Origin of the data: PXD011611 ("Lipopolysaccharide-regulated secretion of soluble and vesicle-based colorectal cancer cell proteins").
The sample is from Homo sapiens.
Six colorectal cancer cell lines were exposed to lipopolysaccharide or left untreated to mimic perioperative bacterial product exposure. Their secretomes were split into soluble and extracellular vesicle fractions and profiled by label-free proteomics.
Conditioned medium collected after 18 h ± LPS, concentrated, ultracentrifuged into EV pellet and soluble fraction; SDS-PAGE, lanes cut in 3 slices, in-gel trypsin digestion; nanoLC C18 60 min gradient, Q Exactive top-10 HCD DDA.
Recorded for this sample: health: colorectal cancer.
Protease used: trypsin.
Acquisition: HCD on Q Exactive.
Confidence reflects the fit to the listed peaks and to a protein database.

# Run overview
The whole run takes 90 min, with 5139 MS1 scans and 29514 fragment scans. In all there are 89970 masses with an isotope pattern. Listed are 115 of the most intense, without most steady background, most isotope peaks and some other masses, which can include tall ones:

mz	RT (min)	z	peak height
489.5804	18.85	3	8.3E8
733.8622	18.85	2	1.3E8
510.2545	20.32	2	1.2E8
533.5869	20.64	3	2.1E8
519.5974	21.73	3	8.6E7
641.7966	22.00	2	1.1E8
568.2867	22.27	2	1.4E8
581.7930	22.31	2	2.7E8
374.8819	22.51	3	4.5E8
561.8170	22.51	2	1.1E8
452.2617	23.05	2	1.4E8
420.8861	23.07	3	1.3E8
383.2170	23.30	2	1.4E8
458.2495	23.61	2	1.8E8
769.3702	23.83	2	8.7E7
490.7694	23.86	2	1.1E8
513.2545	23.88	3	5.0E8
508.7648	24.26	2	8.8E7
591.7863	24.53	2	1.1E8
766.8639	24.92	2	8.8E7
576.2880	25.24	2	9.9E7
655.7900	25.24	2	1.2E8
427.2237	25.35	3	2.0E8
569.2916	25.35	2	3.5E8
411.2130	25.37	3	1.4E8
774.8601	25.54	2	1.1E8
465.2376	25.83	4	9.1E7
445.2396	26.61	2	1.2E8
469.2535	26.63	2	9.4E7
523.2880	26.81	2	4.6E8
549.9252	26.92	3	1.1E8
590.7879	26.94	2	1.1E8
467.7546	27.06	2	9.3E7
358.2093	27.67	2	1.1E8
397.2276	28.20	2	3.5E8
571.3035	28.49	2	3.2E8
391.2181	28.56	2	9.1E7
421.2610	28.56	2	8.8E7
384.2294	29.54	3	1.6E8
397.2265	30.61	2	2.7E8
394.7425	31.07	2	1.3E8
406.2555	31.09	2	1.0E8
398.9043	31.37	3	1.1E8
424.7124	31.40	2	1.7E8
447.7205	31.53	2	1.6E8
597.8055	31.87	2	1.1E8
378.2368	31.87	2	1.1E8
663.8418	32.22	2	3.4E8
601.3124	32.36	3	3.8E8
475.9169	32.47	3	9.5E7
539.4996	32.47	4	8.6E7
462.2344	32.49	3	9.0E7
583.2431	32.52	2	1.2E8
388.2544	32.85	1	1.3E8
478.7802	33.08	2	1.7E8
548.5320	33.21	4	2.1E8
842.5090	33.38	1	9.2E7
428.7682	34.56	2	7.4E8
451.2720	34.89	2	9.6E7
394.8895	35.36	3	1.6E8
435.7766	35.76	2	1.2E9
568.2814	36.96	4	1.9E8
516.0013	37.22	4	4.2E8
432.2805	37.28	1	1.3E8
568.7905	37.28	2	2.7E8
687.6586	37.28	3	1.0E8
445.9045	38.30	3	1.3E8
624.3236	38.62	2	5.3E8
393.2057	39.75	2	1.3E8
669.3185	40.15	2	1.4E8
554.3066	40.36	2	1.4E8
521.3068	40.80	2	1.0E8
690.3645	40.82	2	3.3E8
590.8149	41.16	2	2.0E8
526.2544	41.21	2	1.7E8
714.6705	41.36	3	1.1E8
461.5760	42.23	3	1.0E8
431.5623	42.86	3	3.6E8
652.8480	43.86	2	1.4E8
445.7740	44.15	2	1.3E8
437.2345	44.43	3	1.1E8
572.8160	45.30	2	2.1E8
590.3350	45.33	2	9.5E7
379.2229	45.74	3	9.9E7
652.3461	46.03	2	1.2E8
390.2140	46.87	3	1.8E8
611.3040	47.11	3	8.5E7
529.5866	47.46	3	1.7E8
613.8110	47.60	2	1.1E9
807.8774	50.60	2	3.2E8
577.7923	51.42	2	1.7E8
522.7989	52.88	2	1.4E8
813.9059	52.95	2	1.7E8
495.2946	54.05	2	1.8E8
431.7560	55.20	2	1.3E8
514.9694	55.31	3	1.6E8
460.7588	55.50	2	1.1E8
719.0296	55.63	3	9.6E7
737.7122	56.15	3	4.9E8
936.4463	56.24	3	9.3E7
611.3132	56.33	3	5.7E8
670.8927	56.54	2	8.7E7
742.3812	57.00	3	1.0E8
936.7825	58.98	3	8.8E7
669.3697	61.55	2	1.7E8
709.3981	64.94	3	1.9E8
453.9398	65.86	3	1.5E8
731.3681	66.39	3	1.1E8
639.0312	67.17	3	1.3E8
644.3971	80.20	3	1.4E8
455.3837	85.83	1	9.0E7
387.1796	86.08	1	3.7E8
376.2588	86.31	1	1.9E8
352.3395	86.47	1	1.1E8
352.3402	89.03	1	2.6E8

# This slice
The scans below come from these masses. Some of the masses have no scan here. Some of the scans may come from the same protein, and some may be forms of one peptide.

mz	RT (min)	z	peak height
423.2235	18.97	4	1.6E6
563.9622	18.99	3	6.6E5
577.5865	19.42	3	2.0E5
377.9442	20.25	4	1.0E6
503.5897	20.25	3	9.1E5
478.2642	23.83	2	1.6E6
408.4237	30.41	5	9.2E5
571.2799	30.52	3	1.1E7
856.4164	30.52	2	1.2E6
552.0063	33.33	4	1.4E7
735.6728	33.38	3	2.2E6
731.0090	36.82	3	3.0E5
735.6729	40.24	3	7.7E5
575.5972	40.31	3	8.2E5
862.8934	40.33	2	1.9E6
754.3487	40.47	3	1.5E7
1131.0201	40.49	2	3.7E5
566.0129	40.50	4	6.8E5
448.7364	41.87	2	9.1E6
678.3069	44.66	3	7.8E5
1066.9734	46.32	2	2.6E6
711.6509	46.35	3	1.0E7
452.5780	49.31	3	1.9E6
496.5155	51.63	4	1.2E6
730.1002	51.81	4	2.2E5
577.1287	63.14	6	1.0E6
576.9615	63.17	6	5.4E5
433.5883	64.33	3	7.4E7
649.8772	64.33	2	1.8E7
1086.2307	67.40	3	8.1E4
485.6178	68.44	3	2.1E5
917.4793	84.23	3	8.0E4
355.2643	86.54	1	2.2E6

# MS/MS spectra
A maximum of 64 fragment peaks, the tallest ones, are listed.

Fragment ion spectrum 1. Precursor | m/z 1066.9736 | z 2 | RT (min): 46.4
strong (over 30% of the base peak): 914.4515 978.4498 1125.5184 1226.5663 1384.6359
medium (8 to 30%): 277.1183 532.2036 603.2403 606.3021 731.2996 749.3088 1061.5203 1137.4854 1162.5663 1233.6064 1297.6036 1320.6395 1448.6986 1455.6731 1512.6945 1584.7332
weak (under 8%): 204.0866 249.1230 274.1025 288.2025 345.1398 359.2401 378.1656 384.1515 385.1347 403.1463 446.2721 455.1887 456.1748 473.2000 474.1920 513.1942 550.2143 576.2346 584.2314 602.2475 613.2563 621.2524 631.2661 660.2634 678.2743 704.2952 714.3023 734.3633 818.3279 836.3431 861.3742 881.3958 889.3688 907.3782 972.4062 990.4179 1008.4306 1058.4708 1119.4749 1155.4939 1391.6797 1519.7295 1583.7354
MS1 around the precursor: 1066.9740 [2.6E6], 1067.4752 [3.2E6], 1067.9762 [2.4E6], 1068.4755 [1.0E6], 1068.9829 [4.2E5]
Peak labels: y2 288.20; y3 359.24; y4 446.27; y5 606.30; y6 734.36; y7 881.40; y8 978.45; y9 1125.52; y10 1226.57; y11 1297.60; y12 1384.64; y13 1455.67; y14 1512.69; y15 1583.74; b2 277.12; b3 378.17; b5 550.21; b6 621.25; b7 678.27; b8 749.31; b9 836.34; b10 907.38; b11 1008.43; b12 1155.49; y8-CH4SO 914.45; y9-CH4SO 1061.52; y10-CH4SO 1162.57; y11-CH4SO 1233.61; y12-CH4SO 1320.64; y13-CH4SO 1391.68; y14-CH4SO 1448.70; y15-CH4SO 1519.73; b5-H2O 532.20; b6-H2O 603.24; b7-H2O 660.26; b8-H2O 731.30; b9-H2O 818.33; b10-H2O 889.37; b11-H2O 990.42; b12-H2O 1137.49; a2 249.12; int(TGD) 274.10; int(TGDA) 345.14; int(ETGD) 403.15; y15+i 1584.73
Candidate: FETGDAGASATFPM[Oxidation]QC[Carbamidomethyl]SALR (99%)
Protein: Eukaryotic translation initiation factor 5A-1 (EIF5A, P63241) (or a close relative)

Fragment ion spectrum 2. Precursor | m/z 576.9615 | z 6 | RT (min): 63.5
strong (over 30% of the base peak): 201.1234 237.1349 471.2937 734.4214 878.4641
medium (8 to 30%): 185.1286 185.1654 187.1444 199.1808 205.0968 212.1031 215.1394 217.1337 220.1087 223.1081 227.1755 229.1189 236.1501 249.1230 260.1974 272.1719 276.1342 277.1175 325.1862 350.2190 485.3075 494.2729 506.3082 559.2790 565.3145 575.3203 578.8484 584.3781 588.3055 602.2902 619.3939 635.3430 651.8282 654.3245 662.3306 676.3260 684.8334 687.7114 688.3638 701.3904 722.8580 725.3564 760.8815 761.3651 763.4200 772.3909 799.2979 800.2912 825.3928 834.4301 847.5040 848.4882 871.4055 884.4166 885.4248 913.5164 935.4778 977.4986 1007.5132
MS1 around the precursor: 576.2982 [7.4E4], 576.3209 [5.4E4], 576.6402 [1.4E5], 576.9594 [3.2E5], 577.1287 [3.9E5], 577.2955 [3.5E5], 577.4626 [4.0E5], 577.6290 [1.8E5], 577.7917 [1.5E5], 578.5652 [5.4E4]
Peak labels: y2 260.20; y4 471.29; y4(2+) 236.15; y12(2+) 684.83; b2 237.13; b3 350.22; b5 506.31; b6 619.39; b7 734.42; b8 847.50; y12-NH3(2+) 676.33; int(PNI) 325.19
Candidate: VHLVGIDIFTGKKYEDIC[Carbamidomethyl]PSTHNM[Oxidation]DVPNIK (90%)
Protein: Eukaryotic translation initiation factor 5A-1 (EIF5A, P63241) (or a close relative)

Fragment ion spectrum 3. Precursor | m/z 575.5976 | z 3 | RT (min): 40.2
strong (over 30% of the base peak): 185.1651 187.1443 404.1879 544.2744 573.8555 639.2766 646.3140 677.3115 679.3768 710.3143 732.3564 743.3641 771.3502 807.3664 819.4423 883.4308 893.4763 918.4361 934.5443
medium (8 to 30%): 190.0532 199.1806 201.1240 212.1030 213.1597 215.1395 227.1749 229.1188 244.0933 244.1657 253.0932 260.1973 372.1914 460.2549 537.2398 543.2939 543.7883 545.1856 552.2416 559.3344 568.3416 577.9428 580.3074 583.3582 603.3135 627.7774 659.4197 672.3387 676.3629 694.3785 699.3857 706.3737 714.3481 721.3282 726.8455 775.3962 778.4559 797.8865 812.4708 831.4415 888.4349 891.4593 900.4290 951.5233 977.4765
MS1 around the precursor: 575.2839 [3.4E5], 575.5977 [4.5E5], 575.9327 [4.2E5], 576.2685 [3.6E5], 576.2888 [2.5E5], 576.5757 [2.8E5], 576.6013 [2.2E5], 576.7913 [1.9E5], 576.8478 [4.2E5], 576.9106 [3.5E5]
Peak labels: y3(2+) 212.10; y4 552.24; y5 639.28; y6 710.31; y7 807.37; y7(2+) 404.19; b2 227.17; b7 771.35; y6-CH4SO 646.31; y7-CH4SO 743.36; a2 199.18
Candidate: ILDQGEDFPASEM[Oxidation]TR (99%)
Protein: Endoplasmic reticulum resident protein 29 (ERP29, P30040)

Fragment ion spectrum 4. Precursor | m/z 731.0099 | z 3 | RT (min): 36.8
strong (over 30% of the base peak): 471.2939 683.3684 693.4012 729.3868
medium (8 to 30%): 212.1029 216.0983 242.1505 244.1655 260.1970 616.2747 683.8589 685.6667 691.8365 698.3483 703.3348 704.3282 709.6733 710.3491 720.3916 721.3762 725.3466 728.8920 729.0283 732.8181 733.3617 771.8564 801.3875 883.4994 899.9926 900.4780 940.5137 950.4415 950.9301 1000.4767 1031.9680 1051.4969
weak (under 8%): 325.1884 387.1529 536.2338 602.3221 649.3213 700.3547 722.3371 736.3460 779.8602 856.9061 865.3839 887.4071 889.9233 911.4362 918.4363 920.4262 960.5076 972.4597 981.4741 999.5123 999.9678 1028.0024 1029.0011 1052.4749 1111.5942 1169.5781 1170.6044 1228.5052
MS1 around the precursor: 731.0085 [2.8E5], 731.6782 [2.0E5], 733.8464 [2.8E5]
Peak labels: none
Candidate: no confident match

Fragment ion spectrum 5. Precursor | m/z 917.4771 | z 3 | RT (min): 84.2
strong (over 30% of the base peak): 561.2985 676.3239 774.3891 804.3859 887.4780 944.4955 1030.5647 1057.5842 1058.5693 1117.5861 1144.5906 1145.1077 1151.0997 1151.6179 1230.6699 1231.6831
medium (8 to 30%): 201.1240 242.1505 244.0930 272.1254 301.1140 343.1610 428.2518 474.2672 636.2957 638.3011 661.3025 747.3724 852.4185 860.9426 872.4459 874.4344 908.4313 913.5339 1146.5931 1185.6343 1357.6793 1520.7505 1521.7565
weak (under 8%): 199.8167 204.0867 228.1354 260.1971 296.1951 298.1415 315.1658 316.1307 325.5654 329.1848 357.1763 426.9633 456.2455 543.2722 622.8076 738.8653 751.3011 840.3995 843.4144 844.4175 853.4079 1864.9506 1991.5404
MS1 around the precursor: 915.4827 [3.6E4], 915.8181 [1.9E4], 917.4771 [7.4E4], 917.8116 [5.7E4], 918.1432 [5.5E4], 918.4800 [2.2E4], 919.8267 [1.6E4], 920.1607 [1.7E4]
Peak labels: y4 474.27; y5 561.30; y6 676.32; y7 804.39; y9 1030.56; y10 1117.59; y11 1230.67; b5 661.30; b6 774.39; b7 887.48; b8 944.50; b9 1057.58; b10 1185.63; b12 1357.68; b13 1520.75; b15(2+) 860.94; b15-NH3(2+) 852.42; int(LS) 201.12; int(QL) 242.15; int(QD) 244.09; int(QDG) 301.11; int(IQD) 357.18; y11+i 1231.68; b13+i 1521.76
Candidate: RNDFQLIGIQDGYLSLLQDSGE[Methyl]VR (85%)
Protein: Eukaryotic translation initiation factor 5A-1 (EIF5A, P63241)

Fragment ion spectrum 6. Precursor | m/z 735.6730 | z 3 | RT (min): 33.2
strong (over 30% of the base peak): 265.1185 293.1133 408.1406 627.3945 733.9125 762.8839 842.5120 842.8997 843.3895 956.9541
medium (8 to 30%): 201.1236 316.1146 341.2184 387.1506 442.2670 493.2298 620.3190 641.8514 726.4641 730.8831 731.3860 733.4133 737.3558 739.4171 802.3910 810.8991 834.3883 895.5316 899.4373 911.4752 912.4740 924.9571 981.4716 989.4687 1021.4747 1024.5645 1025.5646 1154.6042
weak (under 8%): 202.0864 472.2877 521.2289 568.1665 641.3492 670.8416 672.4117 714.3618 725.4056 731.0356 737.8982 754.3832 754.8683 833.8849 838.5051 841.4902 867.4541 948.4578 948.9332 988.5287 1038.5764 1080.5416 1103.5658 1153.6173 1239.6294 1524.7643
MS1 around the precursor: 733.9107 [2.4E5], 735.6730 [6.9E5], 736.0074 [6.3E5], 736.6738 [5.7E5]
Peak labels: y5 627.39; y6 726.46; y7 841.49; y8 988.53; y10 1239.63; y10(2+) 620.32; y11(2+) 670.84; y12(2+) 714.36; y13 1524.76; y13(2+) 762.88; y14(2+) 842.90; y15(2+) 899.44; y16(2+) 956.95; y17(2+) 1021.47; b2 293.11; b3 408.14; b4 521.23; y9-CH4SO 1038.58; y13-CH4SO(2+) 730.88; y14-CH4SO(2+) 810.90; y14-NH3(2+) 834.39; y16-CH4SO(2+) 924.96; a2 265.12; a4 493.23; y13-CH4SO(2+)+i 731.39
Candidate: YEDIC[Carbamidomethyl]PSTHNM[Oxidation]DVPNIKR (99%)
Protein: Eukaryotic translation initiation factor 5A-1 (EIF5A, P63241) (or a close relative)

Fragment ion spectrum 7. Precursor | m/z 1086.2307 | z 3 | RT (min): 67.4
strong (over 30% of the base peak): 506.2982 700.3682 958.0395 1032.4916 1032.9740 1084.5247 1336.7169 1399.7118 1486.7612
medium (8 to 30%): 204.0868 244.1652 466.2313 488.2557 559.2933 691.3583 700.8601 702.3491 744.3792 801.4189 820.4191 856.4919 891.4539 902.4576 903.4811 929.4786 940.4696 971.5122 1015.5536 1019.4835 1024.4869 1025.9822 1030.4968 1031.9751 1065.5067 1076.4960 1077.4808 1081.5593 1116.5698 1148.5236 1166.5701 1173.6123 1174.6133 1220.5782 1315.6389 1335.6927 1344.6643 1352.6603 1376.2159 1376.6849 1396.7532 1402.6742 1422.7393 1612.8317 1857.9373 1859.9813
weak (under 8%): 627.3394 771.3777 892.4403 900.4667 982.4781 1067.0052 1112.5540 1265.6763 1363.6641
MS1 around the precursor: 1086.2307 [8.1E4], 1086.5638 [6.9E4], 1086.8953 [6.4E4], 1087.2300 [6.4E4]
Peak labels: y2 244.17; y4 488.26; y5 559.29; y6 702.35; y7 801.42; y8 902.46; y9 1015.55; y11 1173.61; y13 1399.71; y13(2+) 700.37; y14 1486.76; y27(2+) 1376.22; b4 506.30; b8 856.49; b9 971.51; b13 1396.75; b18 1857.94; b18(2+) 929.48; y13-H2O(2+) 691.36; y14-CH4SO 1422.74; b16-H2O(2+) 820.42; b22-H2O(2+) 1112.55; b27-NH3(2+) 1376.68; int(PPGVD) 466.23
Candidate: KYTLPPGVDPTQVSSSLSPEGTLTVE[Methyl]APM[Oxidation]PK (40%)
Protein: Heat shock protein beta-1 (HSPB1, P04792), if the peptide is right

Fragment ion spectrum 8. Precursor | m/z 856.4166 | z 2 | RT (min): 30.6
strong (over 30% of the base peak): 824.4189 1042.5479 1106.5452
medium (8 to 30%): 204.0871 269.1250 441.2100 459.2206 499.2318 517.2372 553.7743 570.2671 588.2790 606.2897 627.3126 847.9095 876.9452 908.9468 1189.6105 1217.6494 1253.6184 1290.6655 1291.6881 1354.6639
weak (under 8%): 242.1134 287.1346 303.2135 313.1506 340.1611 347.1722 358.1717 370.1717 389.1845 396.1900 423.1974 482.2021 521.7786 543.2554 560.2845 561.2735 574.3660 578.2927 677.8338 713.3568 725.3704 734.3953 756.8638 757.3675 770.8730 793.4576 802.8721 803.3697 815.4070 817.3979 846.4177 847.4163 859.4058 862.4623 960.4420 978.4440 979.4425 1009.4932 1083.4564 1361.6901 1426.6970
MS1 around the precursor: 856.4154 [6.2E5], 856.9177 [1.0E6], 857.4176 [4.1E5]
Peak labels: y2 303.21; y5 574.37; y6 734.40; y7 862.46; y8 1009.49; y9 1106.55; y9(2+) 553.77; y10 1253.62; y10(2+) 627.31; y11 1354.66; y11(2+) 677.83; y12(2+) 713.36; y13(2+) 756.86; b4 287.13; b5 358.17; b6 459.22; b7 606.29; b10 978.44; y9-CH4SO 1042.55; y9-CH4SO(2+) 521.78; y10-CH4SO 1189.61; y11-CH4SO 1290.67; b4-H2O 269.13; b5-H2O 340.16; b6-H2O 441.21; b7-H2O 588.28; a7 578.29; parent-CH4SO(2+) 824.42; parent-H2O(2+) 847.42; parent-NH3(2+) 847.91; y13(2+)+i 757.37; b10+i 979.44
Candidate: AGASATFPM[Oxidation]QC[Carbamidomethyl]SALRK (99%)
Protein: Eukaryotic translation initiation factor 5A-1 (EIF5A, P63241) (or a close relative)

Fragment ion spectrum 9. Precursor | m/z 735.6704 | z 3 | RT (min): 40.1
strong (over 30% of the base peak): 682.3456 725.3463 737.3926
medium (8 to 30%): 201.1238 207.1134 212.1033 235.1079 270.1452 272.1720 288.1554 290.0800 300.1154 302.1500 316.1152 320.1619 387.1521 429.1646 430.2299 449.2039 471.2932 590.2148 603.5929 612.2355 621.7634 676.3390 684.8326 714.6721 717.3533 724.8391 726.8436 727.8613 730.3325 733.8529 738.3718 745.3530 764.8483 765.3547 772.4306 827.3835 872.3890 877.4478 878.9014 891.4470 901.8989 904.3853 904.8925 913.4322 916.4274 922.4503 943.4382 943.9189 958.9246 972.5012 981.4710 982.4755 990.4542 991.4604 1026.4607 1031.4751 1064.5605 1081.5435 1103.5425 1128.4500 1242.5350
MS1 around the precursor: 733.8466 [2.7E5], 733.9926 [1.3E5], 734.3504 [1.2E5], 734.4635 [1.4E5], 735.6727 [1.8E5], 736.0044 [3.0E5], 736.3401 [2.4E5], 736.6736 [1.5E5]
Peak labels: y4 471.29; y12(2+) 684.83; y13(2+) 764.85; y15(2+) 878.90; b2 320.16; b3 449.20; b2-H2O 302.15; b10-NH3(2+) 621.76; y13(2+)+i 765.35
Candidate: K[Formyl]YEDIC[Carbamidomethyl]PSTHNM[Oxidation]DVPNIK (35%)
Protein: Eukaryotic translation initiation factor 5A-1 (EIF5A, P63241) (or a close relative), if the peptide is right

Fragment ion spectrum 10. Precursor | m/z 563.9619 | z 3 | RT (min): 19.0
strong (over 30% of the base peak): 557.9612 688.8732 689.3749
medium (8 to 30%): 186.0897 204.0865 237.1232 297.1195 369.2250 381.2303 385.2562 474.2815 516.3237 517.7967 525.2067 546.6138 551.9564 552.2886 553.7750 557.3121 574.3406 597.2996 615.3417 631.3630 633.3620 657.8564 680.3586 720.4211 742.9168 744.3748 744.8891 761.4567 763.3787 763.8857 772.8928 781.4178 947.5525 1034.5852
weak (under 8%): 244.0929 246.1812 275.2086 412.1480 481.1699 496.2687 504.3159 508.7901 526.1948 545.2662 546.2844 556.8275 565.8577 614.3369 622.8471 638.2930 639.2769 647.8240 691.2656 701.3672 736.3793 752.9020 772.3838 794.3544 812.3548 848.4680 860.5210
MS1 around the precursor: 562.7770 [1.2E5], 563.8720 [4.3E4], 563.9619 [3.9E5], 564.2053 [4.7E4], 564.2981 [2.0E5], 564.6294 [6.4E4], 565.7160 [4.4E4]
Peak labels: y2 275.21; y4 504.32; y5 633.36; y6 761.46; y6(2+) 381.23; y7 860.52; y8 947.55; y8(2+) 474.28; y9 1034.59; y9(2+) 517.80; y10(2+) 574.34; y11(2+) 631.36; y12(2+) 688.87; y13(2+) 752.90; y14(2+) 781.42; b2 186.09; b14(2+) 772.38; y3-H2O 385.26; y5-H2O 615.34; y9-H2O(2+) 508.79; y11-NH3(2+) 622.85; y12-NH3(2+) 680.36; y14-NH3(2+) 772.89; b3-NH3 297.12; b4-NH3 412.15; b5-H2O 525.21; b5-NH3 526.19; b6-H2O 638.29; b6-NH3 639.28; b8-H2O 812.35; b14-H2O(2+) 763.38; b14-NH3(2+) 763.89; parent-H2O(3+) 557.96; int(QD) 244.09; y12(2+)+i 689.37
Candidate: QGQDNLSSVKETQKK (99%)
Protein: Endoplasmic reticulum resident protein 29 (ERP29, P30040)

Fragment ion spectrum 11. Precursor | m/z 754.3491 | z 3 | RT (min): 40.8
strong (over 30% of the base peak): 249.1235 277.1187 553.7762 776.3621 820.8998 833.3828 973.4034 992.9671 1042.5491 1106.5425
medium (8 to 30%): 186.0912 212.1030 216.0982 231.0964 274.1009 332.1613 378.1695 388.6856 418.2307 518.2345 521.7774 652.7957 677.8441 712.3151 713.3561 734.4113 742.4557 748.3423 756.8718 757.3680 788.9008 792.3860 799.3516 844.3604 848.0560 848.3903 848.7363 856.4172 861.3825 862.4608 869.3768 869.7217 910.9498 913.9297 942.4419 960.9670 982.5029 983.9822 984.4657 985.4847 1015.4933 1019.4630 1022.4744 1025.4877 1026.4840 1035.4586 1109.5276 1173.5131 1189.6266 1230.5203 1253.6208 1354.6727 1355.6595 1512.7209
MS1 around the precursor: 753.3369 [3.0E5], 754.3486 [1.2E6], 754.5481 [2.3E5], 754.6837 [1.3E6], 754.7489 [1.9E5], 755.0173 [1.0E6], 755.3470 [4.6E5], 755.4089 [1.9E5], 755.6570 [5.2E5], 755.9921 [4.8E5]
Against scan 1, the neutral mass is about 128.09 Da heavier. Shared peaks include scan 1's b2 and b3. Shifted by that mass: that scan's y5 to 734.41 (y6 here), y6 to 862.46 (y7 here), y8 to 1106.54 (y9 here), y9 to 1253.62 (y10 here), y10 to 1354.67 (y11 here).
Peak labels: y6 734.41; y7 862.46; y9 1106.54; y9(2+) 553.78; y10 1253.62; y11 1354.67; y11(2+) 677.84; y12(2+) 713.36; y13 1512.72; y13(2+) 756.87; y14(2+) 792.39; y15(2+) 820.90; y16(2+) 856.42; y17(2+) 913.93; y18(2+) 942.44; y19(2+) 992.97; b2 277.12; b3 378.17; y9-CH4SO 1042.55; y9-CH4SO(2+) 521.78; y15-CH4SO(2+) 788.90; y19-CH4SO(2+) 960.97; y19-NH3(2+) 984.47; a2 249.12; parent-H2O(3+) 748.34; int(GAS) 216.10; int(ET) 231.10; y13(2+)+i 757.37
Candidate: FETGDAGASATFPM[Oxidation]QC[Carbamidomethyl]SALRK (98%)
Protein: Eukaryotic translation initiation factor 5A-1 (EIF5A, P63241) (or a close relative)

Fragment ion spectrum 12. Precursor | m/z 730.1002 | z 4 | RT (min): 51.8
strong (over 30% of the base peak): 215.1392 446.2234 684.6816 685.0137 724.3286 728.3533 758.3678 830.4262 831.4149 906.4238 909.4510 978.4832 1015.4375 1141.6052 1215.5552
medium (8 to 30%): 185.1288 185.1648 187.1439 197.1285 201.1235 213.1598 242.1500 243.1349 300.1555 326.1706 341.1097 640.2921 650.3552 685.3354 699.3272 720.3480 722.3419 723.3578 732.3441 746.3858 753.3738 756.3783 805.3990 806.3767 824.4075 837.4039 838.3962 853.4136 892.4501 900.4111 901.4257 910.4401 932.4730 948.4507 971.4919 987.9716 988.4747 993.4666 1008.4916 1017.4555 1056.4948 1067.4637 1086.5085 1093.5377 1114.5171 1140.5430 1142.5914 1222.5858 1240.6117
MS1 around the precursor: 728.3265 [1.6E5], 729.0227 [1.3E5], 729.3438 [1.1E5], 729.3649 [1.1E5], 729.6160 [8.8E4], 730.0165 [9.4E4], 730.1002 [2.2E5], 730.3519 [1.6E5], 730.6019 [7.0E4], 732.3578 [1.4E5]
Peak labels: y8 831.41; y9 932.47; b2 201.12; b8 892.45; y6-NH3(2+) 300.16; b16-NH3(2+) 824.41
Candidate: SLGRYTDVDTGLGTDLSMTTQSGDLPSK with an M+2 precursor (50%)
Protein: Voltage-dependent P/Q-type calcium channel subunit alpha-1A (CACNA1A, O00555), if the peptide is right

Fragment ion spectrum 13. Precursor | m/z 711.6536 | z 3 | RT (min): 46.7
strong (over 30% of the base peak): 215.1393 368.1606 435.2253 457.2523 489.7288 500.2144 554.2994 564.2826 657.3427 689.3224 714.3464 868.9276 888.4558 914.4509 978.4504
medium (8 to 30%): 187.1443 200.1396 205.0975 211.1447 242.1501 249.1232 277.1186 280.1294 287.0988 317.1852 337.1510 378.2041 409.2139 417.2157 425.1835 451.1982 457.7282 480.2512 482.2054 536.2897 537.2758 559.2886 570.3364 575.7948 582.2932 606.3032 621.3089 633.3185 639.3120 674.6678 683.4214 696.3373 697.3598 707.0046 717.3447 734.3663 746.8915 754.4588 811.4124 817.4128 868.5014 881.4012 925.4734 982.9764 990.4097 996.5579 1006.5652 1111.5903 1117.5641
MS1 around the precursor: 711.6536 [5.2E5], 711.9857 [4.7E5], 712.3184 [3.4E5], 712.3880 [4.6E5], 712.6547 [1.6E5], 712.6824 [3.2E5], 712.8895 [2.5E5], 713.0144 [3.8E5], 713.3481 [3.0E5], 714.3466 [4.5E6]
The same neutral mass as scan 1, at another charge and at about the same time. Shared peaks include that scan's b2, y5, y6, y7 and y8.
Peak labels: y5 606.30; y6 734.37; y7 881.40; y8 978.45; y8(2+) 489.73; b2 277.12; y8-CH4SO 914.45; y8-CH4SO(2+) 457.73; b11-H2O 990.41; a2 249.12
Candidate: FETGDAGASATFPM[Oxidation]QC[Carbamidomethyl]SALR (90%)
Protein: Eukaryotic translation initiation factor 5A-1 (EIF5A, P63241) (or a close relative)

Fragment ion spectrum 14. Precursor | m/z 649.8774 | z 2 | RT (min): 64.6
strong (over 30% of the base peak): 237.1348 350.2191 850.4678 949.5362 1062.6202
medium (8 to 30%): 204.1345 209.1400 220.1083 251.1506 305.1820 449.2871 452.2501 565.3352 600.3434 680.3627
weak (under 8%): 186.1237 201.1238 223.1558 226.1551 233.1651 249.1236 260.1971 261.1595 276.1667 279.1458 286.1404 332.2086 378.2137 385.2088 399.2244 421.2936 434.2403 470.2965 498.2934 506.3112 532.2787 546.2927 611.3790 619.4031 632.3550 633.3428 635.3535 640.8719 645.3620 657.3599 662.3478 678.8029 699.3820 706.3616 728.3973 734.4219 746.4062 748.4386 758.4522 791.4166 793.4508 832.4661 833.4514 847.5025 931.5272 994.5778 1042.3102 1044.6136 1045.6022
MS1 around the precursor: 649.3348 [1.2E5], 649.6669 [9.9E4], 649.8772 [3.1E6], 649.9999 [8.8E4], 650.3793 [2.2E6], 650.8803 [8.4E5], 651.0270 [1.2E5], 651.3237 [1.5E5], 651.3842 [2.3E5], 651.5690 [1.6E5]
Compared with scan 2, this peptide measures about 2157.99 Da lighter. The peaks in common include that scan's b2, b3, b5, b7 and b8.
Peak labels: y2 204.13; y3 305.18; y4 452.25; y5 565.34; y6 680.36; y7 793.45; y8 850.47; y9 949.54; y10 1062.62; y11(2+) 600.34; b2 237.13; b3 350.22; b4 449.29; b5 506.31; b7 734.42; b8 847.50; b9 994.58; y2-H2O 186.12; y4-H2O 434.24; y6-H2O 662.35; y9-H2O 931.53; y10-H2O 1044.61; y10-NH3 1045.60; b3-H2O 332.21; a2 209.14; a4 421.29; parent-H2O(2+) 640.87; int(HL-CO) 223.16; int(IF-CO) 233.17; int(FT) 249.12; int(HL) 251.15; int(IF) 261.16; int(GID) 286.14; int(VGID) 385.21; int(GIDI) 399.22
Candidate: VHLVGIDIFTGK (99%)
Protein: Eukaryotic translation initiation factor 5A-1 (EIF5A, P63241) (or a close relative)

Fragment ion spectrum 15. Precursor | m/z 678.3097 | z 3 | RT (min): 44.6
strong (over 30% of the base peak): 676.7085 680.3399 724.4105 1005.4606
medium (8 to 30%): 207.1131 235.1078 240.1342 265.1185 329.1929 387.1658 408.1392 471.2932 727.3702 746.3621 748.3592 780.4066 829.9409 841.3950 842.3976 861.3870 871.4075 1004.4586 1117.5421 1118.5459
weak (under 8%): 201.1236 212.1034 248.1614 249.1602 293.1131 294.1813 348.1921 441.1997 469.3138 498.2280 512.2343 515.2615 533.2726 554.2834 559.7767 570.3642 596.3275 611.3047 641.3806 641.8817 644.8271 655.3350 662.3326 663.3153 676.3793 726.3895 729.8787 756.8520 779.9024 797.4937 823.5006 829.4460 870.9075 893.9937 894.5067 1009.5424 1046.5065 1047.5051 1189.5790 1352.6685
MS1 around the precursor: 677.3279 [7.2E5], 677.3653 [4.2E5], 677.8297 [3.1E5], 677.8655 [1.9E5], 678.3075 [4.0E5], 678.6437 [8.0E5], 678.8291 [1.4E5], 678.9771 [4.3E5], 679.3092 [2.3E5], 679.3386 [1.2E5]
Compared with scan 6, this peptide measures about 172.09 Da lighter. Recurring here: that scan's b2 and b3. Moved by the same mass, divided by the ion's charge: that scan's y13 to 1352.67 (y12 here), y14(2+) to 756.85 (y13(2+) here), y16(2+) to 870.91 (y15(2+) here).
Peak labels: y4 471.29; y5 570.36; y12 1352.67; y13(2+) 756.85; y15(2+) 870.91; b2 293.11; b3 408.14; a2 265.12; y15(2+)+i 871.41
Candidate: YEDIC[Carbamidomethyl]PSTHNMDVPNIK (90%)
Protein: Eukaryotic translation initiation factor 5A-1 (EIF5A, P63241) (or a close relative)

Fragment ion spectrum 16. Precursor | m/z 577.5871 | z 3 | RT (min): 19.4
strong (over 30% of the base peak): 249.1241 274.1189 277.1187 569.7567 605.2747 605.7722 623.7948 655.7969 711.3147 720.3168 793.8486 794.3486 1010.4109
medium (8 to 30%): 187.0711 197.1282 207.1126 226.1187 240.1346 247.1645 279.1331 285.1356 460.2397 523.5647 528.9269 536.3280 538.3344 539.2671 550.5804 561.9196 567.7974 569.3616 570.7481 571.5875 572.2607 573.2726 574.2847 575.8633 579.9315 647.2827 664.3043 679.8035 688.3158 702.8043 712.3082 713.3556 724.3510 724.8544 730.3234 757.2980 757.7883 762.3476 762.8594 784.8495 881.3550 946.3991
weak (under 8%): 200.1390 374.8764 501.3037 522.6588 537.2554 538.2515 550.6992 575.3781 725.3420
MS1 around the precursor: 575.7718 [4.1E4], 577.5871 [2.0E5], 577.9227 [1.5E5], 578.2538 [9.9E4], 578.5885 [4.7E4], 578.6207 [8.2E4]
Peak labels: y5 664.30; y7 881.36; y9(2+) 569.76; y10(2+) 605.27; y11(2+) 655.80; y12(2+) 720.32; y13(2+) 793.85; b9 1010.41; y5-NH3 647.28; y8-CH4SO 946.40; y10-CH4SO(2+) 573.27; y11-CH4SO(2+) 623.79; y12-CH4SO(2+) 688.32; y12-H2O(2+) 711.31; y13-H2O(2+) 784.85; b3-H2O 274.12; parent-H2O(3+) 571.59; y10(2+)+i 605.77; y13(2+)+i 794.35
Candidate: GSFETAKEC[Carbamidomethyl]GQM[Oxidation]QNK (99%)
Protein: UBX domain-containing protein 7 (UBXN7, O94888)

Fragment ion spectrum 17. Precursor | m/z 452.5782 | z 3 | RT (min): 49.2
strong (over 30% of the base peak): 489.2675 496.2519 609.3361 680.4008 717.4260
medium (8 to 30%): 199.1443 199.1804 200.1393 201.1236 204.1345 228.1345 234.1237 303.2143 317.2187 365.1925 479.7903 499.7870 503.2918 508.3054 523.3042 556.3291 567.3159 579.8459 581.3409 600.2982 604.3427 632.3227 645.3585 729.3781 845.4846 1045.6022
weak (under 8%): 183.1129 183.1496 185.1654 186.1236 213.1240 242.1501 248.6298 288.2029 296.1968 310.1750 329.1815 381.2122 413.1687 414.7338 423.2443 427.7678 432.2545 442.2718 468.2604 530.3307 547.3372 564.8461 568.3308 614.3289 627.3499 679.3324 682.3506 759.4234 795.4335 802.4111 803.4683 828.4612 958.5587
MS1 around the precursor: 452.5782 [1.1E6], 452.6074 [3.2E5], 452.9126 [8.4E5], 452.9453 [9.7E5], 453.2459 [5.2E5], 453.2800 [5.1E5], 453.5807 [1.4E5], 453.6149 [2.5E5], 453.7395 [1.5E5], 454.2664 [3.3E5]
Peak labels: none
Candidate: unassigned

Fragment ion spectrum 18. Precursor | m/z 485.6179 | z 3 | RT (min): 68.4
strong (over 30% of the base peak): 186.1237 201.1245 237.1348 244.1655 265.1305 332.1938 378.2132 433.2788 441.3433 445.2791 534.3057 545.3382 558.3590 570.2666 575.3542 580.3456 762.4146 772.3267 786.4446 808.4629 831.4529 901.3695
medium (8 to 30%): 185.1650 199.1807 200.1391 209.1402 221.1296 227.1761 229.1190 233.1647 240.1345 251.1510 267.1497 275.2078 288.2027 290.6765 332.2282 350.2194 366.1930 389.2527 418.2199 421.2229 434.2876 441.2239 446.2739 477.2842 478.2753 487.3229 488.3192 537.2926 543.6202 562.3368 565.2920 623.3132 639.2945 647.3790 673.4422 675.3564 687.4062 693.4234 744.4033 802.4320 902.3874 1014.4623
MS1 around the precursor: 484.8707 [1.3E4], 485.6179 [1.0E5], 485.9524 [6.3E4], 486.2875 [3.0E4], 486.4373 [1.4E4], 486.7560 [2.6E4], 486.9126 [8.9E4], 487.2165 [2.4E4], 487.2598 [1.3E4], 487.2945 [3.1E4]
Peak labels: y2 275.21; y3 332.23; y4 433.28; y5 580.35; y5(2+) 290.68; y6 693.42; y7 808.46; b2 265.13; b3 378.21; b4 477.28; b5 534.31; b6 647.38; b7 762.41; y5-H2O 562.34; b7-H2O 744.40; a2 237.13; a3 350.22
Candidate: [Formyl]-VHLVGIDIFTGKK (85%)
Protein: Eukaryotic translation initiation factor 5A-1 (EIF5A, P63241) (or a close relative)

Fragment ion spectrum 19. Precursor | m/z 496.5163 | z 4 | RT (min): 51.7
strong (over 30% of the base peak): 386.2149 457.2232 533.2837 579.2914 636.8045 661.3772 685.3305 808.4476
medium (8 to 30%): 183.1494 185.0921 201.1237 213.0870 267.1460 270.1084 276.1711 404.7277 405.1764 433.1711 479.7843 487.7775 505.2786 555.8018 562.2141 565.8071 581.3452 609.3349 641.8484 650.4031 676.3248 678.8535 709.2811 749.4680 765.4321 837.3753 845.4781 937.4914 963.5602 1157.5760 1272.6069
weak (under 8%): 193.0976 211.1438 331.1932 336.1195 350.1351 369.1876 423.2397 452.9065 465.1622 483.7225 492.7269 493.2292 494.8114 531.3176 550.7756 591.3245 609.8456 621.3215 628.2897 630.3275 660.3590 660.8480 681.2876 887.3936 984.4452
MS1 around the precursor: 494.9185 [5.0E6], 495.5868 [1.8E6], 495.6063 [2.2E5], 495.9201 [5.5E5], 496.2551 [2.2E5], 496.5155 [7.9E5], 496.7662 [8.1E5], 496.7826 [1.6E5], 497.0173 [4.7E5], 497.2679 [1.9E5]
Peak labels: y4 531.32; y5 660.36; y7 845.48; y7(2+) 423.24; y8(2+) 479.78; y10(2+) 565.81; y11(2+) 630.33; y12(2+) 678.85; y12(3+) 452.91; y6-NH3(2+) 386.21; y11-H2O(2+) 621.32; b5-H2O 609.33
Candidate: EDLRLPEGDLGKEIE[Methyl]QK (35%)
Protein: Eukaryotic translation initiation factor 5A-1 (EIF5A, P63241) (or a close relative), if the peptide is right

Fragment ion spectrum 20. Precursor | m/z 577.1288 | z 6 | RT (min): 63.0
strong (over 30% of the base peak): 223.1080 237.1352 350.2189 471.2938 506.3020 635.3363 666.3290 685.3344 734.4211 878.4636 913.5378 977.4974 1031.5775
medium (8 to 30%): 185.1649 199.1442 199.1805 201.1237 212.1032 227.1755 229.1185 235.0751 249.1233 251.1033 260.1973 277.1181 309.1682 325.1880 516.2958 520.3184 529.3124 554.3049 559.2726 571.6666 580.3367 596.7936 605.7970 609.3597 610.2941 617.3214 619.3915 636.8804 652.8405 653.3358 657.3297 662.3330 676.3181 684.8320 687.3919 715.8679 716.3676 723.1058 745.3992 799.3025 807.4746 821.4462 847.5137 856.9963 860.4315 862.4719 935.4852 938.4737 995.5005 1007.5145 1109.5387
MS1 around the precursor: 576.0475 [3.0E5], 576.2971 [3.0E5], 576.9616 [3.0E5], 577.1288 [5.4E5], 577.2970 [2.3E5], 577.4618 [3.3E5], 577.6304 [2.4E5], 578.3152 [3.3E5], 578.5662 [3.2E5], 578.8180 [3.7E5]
Peak labels: y2 260.20; y4 471.29; y12(2+) 684.83; b2 237.14; b3 350.22; b6 619.39; b7 734.42; y12-NH3(2+) 676.32; int(PNI) 325.19; y12(2+)+i 685.33
Candidate: VHLVGIDIFTGKKYEDIC[Carbamidomethyl]PSTHNM[Oxidation]DVPNIK with an M+1 precursor (85%)
Protein: Eukaryotic translation initiation factor 5A-1 (EIF5A, P63241) (or a close relative)

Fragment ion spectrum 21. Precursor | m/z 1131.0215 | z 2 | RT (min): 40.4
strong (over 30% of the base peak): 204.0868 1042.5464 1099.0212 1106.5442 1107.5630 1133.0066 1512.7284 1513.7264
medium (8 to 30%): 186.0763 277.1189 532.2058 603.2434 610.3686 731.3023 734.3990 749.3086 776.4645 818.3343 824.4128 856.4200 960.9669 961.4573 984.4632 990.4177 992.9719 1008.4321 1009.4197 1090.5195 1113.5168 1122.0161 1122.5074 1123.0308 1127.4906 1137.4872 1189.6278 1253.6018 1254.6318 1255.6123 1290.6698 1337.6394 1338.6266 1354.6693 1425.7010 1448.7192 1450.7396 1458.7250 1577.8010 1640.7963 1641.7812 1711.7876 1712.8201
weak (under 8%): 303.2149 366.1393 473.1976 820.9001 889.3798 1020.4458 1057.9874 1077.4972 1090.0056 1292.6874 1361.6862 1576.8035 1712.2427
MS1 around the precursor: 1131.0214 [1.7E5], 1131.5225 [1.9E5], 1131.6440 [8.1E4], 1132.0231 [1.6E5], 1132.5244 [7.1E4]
Same neutral mass as scan 11, in a different charge state and at about the same time. Recurring here: that scan's y6, y9, y10, y11, y13, y15(2+), y16(2+) and y19(2+).
Peak labels: y2 303.21; y6 734.40; y9 1106.54; y10 1253.60; y11 1354.67; y12 1425.70; y13 1512.73; y15 1640.80; y15(2+) 820.90; y16(2+) 856.42; y19(2+) 992.97; b2 277.12; b8 749.31; b11 1008.43; y9-CH4SO 1042.55; y11-CH4SO 1290.67; y11-NH3 1337.64; y15-CH4SO 1576.80; y19-CH4SO(2+) 960.97; y19-NH3(2+) 984.46; b5-H2O 532.21; b6-H2O 603.24; b8-H2O 731.30; b9-H2O 818.33; b10-H2O 889.38; b11-H2O 990.42; b12-H2O 1137.49; parent-CH4SO(2+) 1099.02; parent-H2O(2+) 1122.02; parent-NH3(2+) 1122.51; y13+i 1513.73
Candidate: FETGDAGASATFPM[Oxidation]QC[Carbamidomethyl]SALRK (95%)
Protein: Eukaryotic translation initiation factor 5A-1 (EIF5A, P63241) (or a close relative)

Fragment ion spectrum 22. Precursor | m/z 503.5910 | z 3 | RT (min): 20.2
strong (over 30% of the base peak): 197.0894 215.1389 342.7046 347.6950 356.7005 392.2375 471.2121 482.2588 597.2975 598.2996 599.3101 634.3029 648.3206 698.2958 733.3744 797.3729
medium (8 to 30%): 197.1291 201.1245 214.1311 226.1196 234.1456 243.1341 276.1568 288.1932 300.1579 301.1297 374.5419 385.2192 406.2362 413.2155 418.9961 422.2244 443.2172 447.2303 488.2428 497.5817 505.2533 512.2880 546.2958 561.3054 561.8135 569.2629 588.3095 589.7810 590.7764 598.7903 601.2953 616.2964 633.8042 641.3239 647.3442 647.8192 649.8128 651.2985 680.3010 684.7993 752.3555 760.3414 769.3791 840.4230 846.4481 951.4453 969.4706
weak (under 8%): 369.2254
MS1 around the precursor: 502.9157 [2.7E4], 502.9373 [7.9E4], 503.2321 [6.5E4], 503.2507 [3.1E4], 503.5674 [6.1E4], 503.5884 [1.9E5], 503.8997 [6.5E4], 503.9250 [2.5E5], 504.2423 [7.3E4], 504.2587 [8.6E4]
Peak labels: y2 234.15; y4 422.22; y5 569.26; y6 698.30; y7 797.37; y11(2+) 648.32; b2 214.13; b4 471.21; b5 599.31; b5(2+) 300.16; b6(2+) 356.70; b7(2+) 406.24; y6-CH4SO 634.30; y6-H2O 680.30; y7-CH4SO 733.37; b6-H2O(2+) 347.70; a4 443.22; parent-CH4SO(3+) 482.26; parent-H2O(3+) 497.58
Candidate: GRPC[Carbamidomethyl]KIVEM[Oxidation]STSK (99%)
Protein: Eukaryotic translation initiation factor 5A-1 (EIF5A, P63241) (or a close relative)

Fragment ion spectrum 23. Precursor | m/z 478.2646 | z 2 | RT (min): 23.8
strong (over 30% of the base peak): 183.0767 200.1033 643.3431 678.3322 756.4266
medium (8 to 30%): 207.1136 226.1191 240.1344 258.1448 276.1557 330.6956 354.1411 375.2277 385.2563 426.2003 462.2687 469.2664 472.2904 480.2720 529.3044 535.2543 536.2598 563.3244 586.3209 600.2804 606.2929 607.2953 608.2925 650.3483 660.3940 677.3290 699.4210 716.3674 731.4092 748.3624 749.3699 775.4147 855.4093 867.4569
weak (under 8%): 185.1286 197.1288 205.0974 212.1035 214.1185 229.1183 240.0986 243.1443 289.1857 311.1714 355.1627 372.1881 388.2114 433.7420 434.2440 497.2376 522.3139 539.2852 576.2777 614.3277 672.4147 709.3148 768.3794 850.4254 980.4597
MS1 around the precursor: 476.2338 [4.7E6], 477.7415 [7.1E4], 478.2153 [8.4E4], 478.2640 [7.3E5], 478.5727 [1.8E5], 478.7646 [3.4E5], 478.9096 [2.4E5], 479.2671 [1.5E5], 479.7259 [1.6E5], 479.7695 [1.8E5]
Peak labels: y3 289.19; y5 529.30; y6 586.32; y7 643.34; y8 756.43; b2 200.10; y9-NH3 867.46; y9-H2O(2+) 433.74; b2-NH3 183.08; int(GGP) 212.10; int(GGPE[Methyl]) 355.16; y9-H2O(2+)+i 434.24
Candidate: AQLGGPE[Methyl]AAK (85%)
Protein: Heat shock protein beta-1 (HSPB1, P04792)

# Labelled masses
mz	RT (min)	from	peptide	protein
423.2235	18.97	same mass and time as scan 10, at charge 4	QGQDNLSSVKETQKK	ERP29
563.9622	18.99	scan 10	QGQDNLSSVKETQKK	ERP29
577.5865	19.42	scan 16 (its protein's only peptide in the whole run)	GSFETAKEC[Carbamidomethyl]GQM[Oxidation]QNK	UBXN7 (rests on one peptide)
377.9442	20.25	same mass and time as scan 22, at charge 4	GRPC[Carbamidomethyl]KIVEM[Oxidation]STSK	EIF5A (or a close relative)
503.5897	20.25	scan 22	GRPC[Carbamidomethyl]KIVEM[Oxidation]STSK	EIF5A (or a close relative)
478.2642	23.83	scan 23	AQLGGPE[Methyl]AAK	HSPB1
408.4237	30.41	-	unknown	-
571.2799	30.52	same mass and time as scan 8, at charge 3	AGASATFPM[Oxidation]QC[Carbamidomethyl]SALRK	EIF5A (or a close relative)
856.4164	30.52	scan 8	AGASATFPM[Oxidation]QC[Carbamidomethyl]SALRK	EIF5A (or a close relative)
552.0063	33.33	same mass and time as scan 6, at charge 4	YEDIC[Carbamidomethyl]PSTHNM[Oxidation]DVPNIKR	EIF5A (or a close relative)
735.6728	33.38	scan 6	YEDIC[Carbamidomethyl]PSTHNM[Oxidation]DVPNIKR	EIF5A (or a close relative)
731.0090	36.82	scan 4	unknown	-
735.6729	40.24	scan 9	K[Formyl]YEDIC[Carbamidomethyl]PSTHNM[Oxidation]DVPNIK (only a guess)	EIF5A (or a close relative), if the peptide is right
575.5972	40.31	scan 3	ILDQGEDFPASEM[Oxidation]TR	ERP29
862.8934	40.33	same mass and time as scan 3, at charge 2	ILDQGEDFPASEM[Oxidation]TR	ERP29
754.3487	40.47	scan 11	FETGDAGASATFPM[Oxidation]QC[Carbamidomethyl]SALRK	EIF5A (or a close relative)
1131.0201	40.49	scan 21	FETGDAGASATFPM[Oxidation]QC[Carbamidomethyl]SALRK	EIF5A (or a close relative)
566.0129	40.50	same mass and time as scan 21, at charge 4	FETGDAGASATFPM[Oxidation]QC[Carbamidomethyl]SALRK	EIF5A (or a close relative)
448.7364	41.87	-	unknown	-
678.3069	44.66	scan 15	YEDIC[Carbamidomethyl]PSTHNMDVPNIK	EIF5A (or a close relative)
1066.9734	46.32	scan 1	FETGDAGASATFPM[Oxidation]QC[Carbamidomethyl]SALR	EIF5A (or a close relative)
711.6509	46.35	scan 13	FETGDAGASATFPM[Oxidation]QC[Carbamidomethyl]SALR	EIF5A (or a close relative)
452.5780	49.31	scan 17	unknown	-
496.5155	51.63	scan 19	EDLRLPEGDLGKEIE[Methyl]QK (only a guess)	EIF5A (or a close relative), if the peptide is right
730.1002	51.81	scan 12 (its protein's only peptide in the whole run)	SLGRYTDVDTGLGTDLSMTTQSGDLPSK with an M+2 precursor (only a guess)	CACNA1A, if the peptide is right (rests on one peptide)
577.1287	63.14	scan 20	VHLVGIDIFTGKKYEDIC[Carbamidomethyl]PSTHNM[Oxidation]DVPNIK with an M+1 precursor	EIF5A (or a close relative)
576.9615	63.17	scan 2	VHLVGIDIFTGKKYEDIC[Carbamidomethyl]PSTHNM[Oxidation]DVPNIK	EIF5A (or a close relative)
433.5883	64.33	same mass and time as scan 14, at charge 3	VHLVGIDIFTGK	EIF5A (or a close relative)
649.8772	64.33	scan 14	VHLVGIDIFTGK	EIF5A (or a close relative)
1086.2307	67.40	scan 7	KYTLPPGVDPTQVSSSLSPEGTLTVE[Methyl]APM[Oxidation]PK (only a guess)	HSPB1, if the peptide is right
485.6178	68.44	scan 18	[Formyl]-VHLVGIDIFTGKK	EIF5A (or a close relative)
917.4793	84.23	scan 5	RNDFQLIGIQDGYLSLLQDSGE[Methyl]VR	EIF5A
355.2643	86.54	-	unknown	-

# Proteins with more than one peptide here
- Scans 1, 2, 5, 6, 8, 11, 13, 14, 15, 18, 20, 21 and 22: 10 peptides of Eukaryotic translation initiation factor 5A-1 (EIF5A, P63241). These scans cover residues 7-27, 35-47 and 56-109 of its 154 residues. 9 of the peptides could also come from a close relative. Scans 9 and 19 may belong here too.
- Scans 3 and 10: 2 peptides of Endoplasmic reticulum resident protein 29 (ERP29, P30040). These scans cover residues 183-197 and 209-223 of its 261 residues.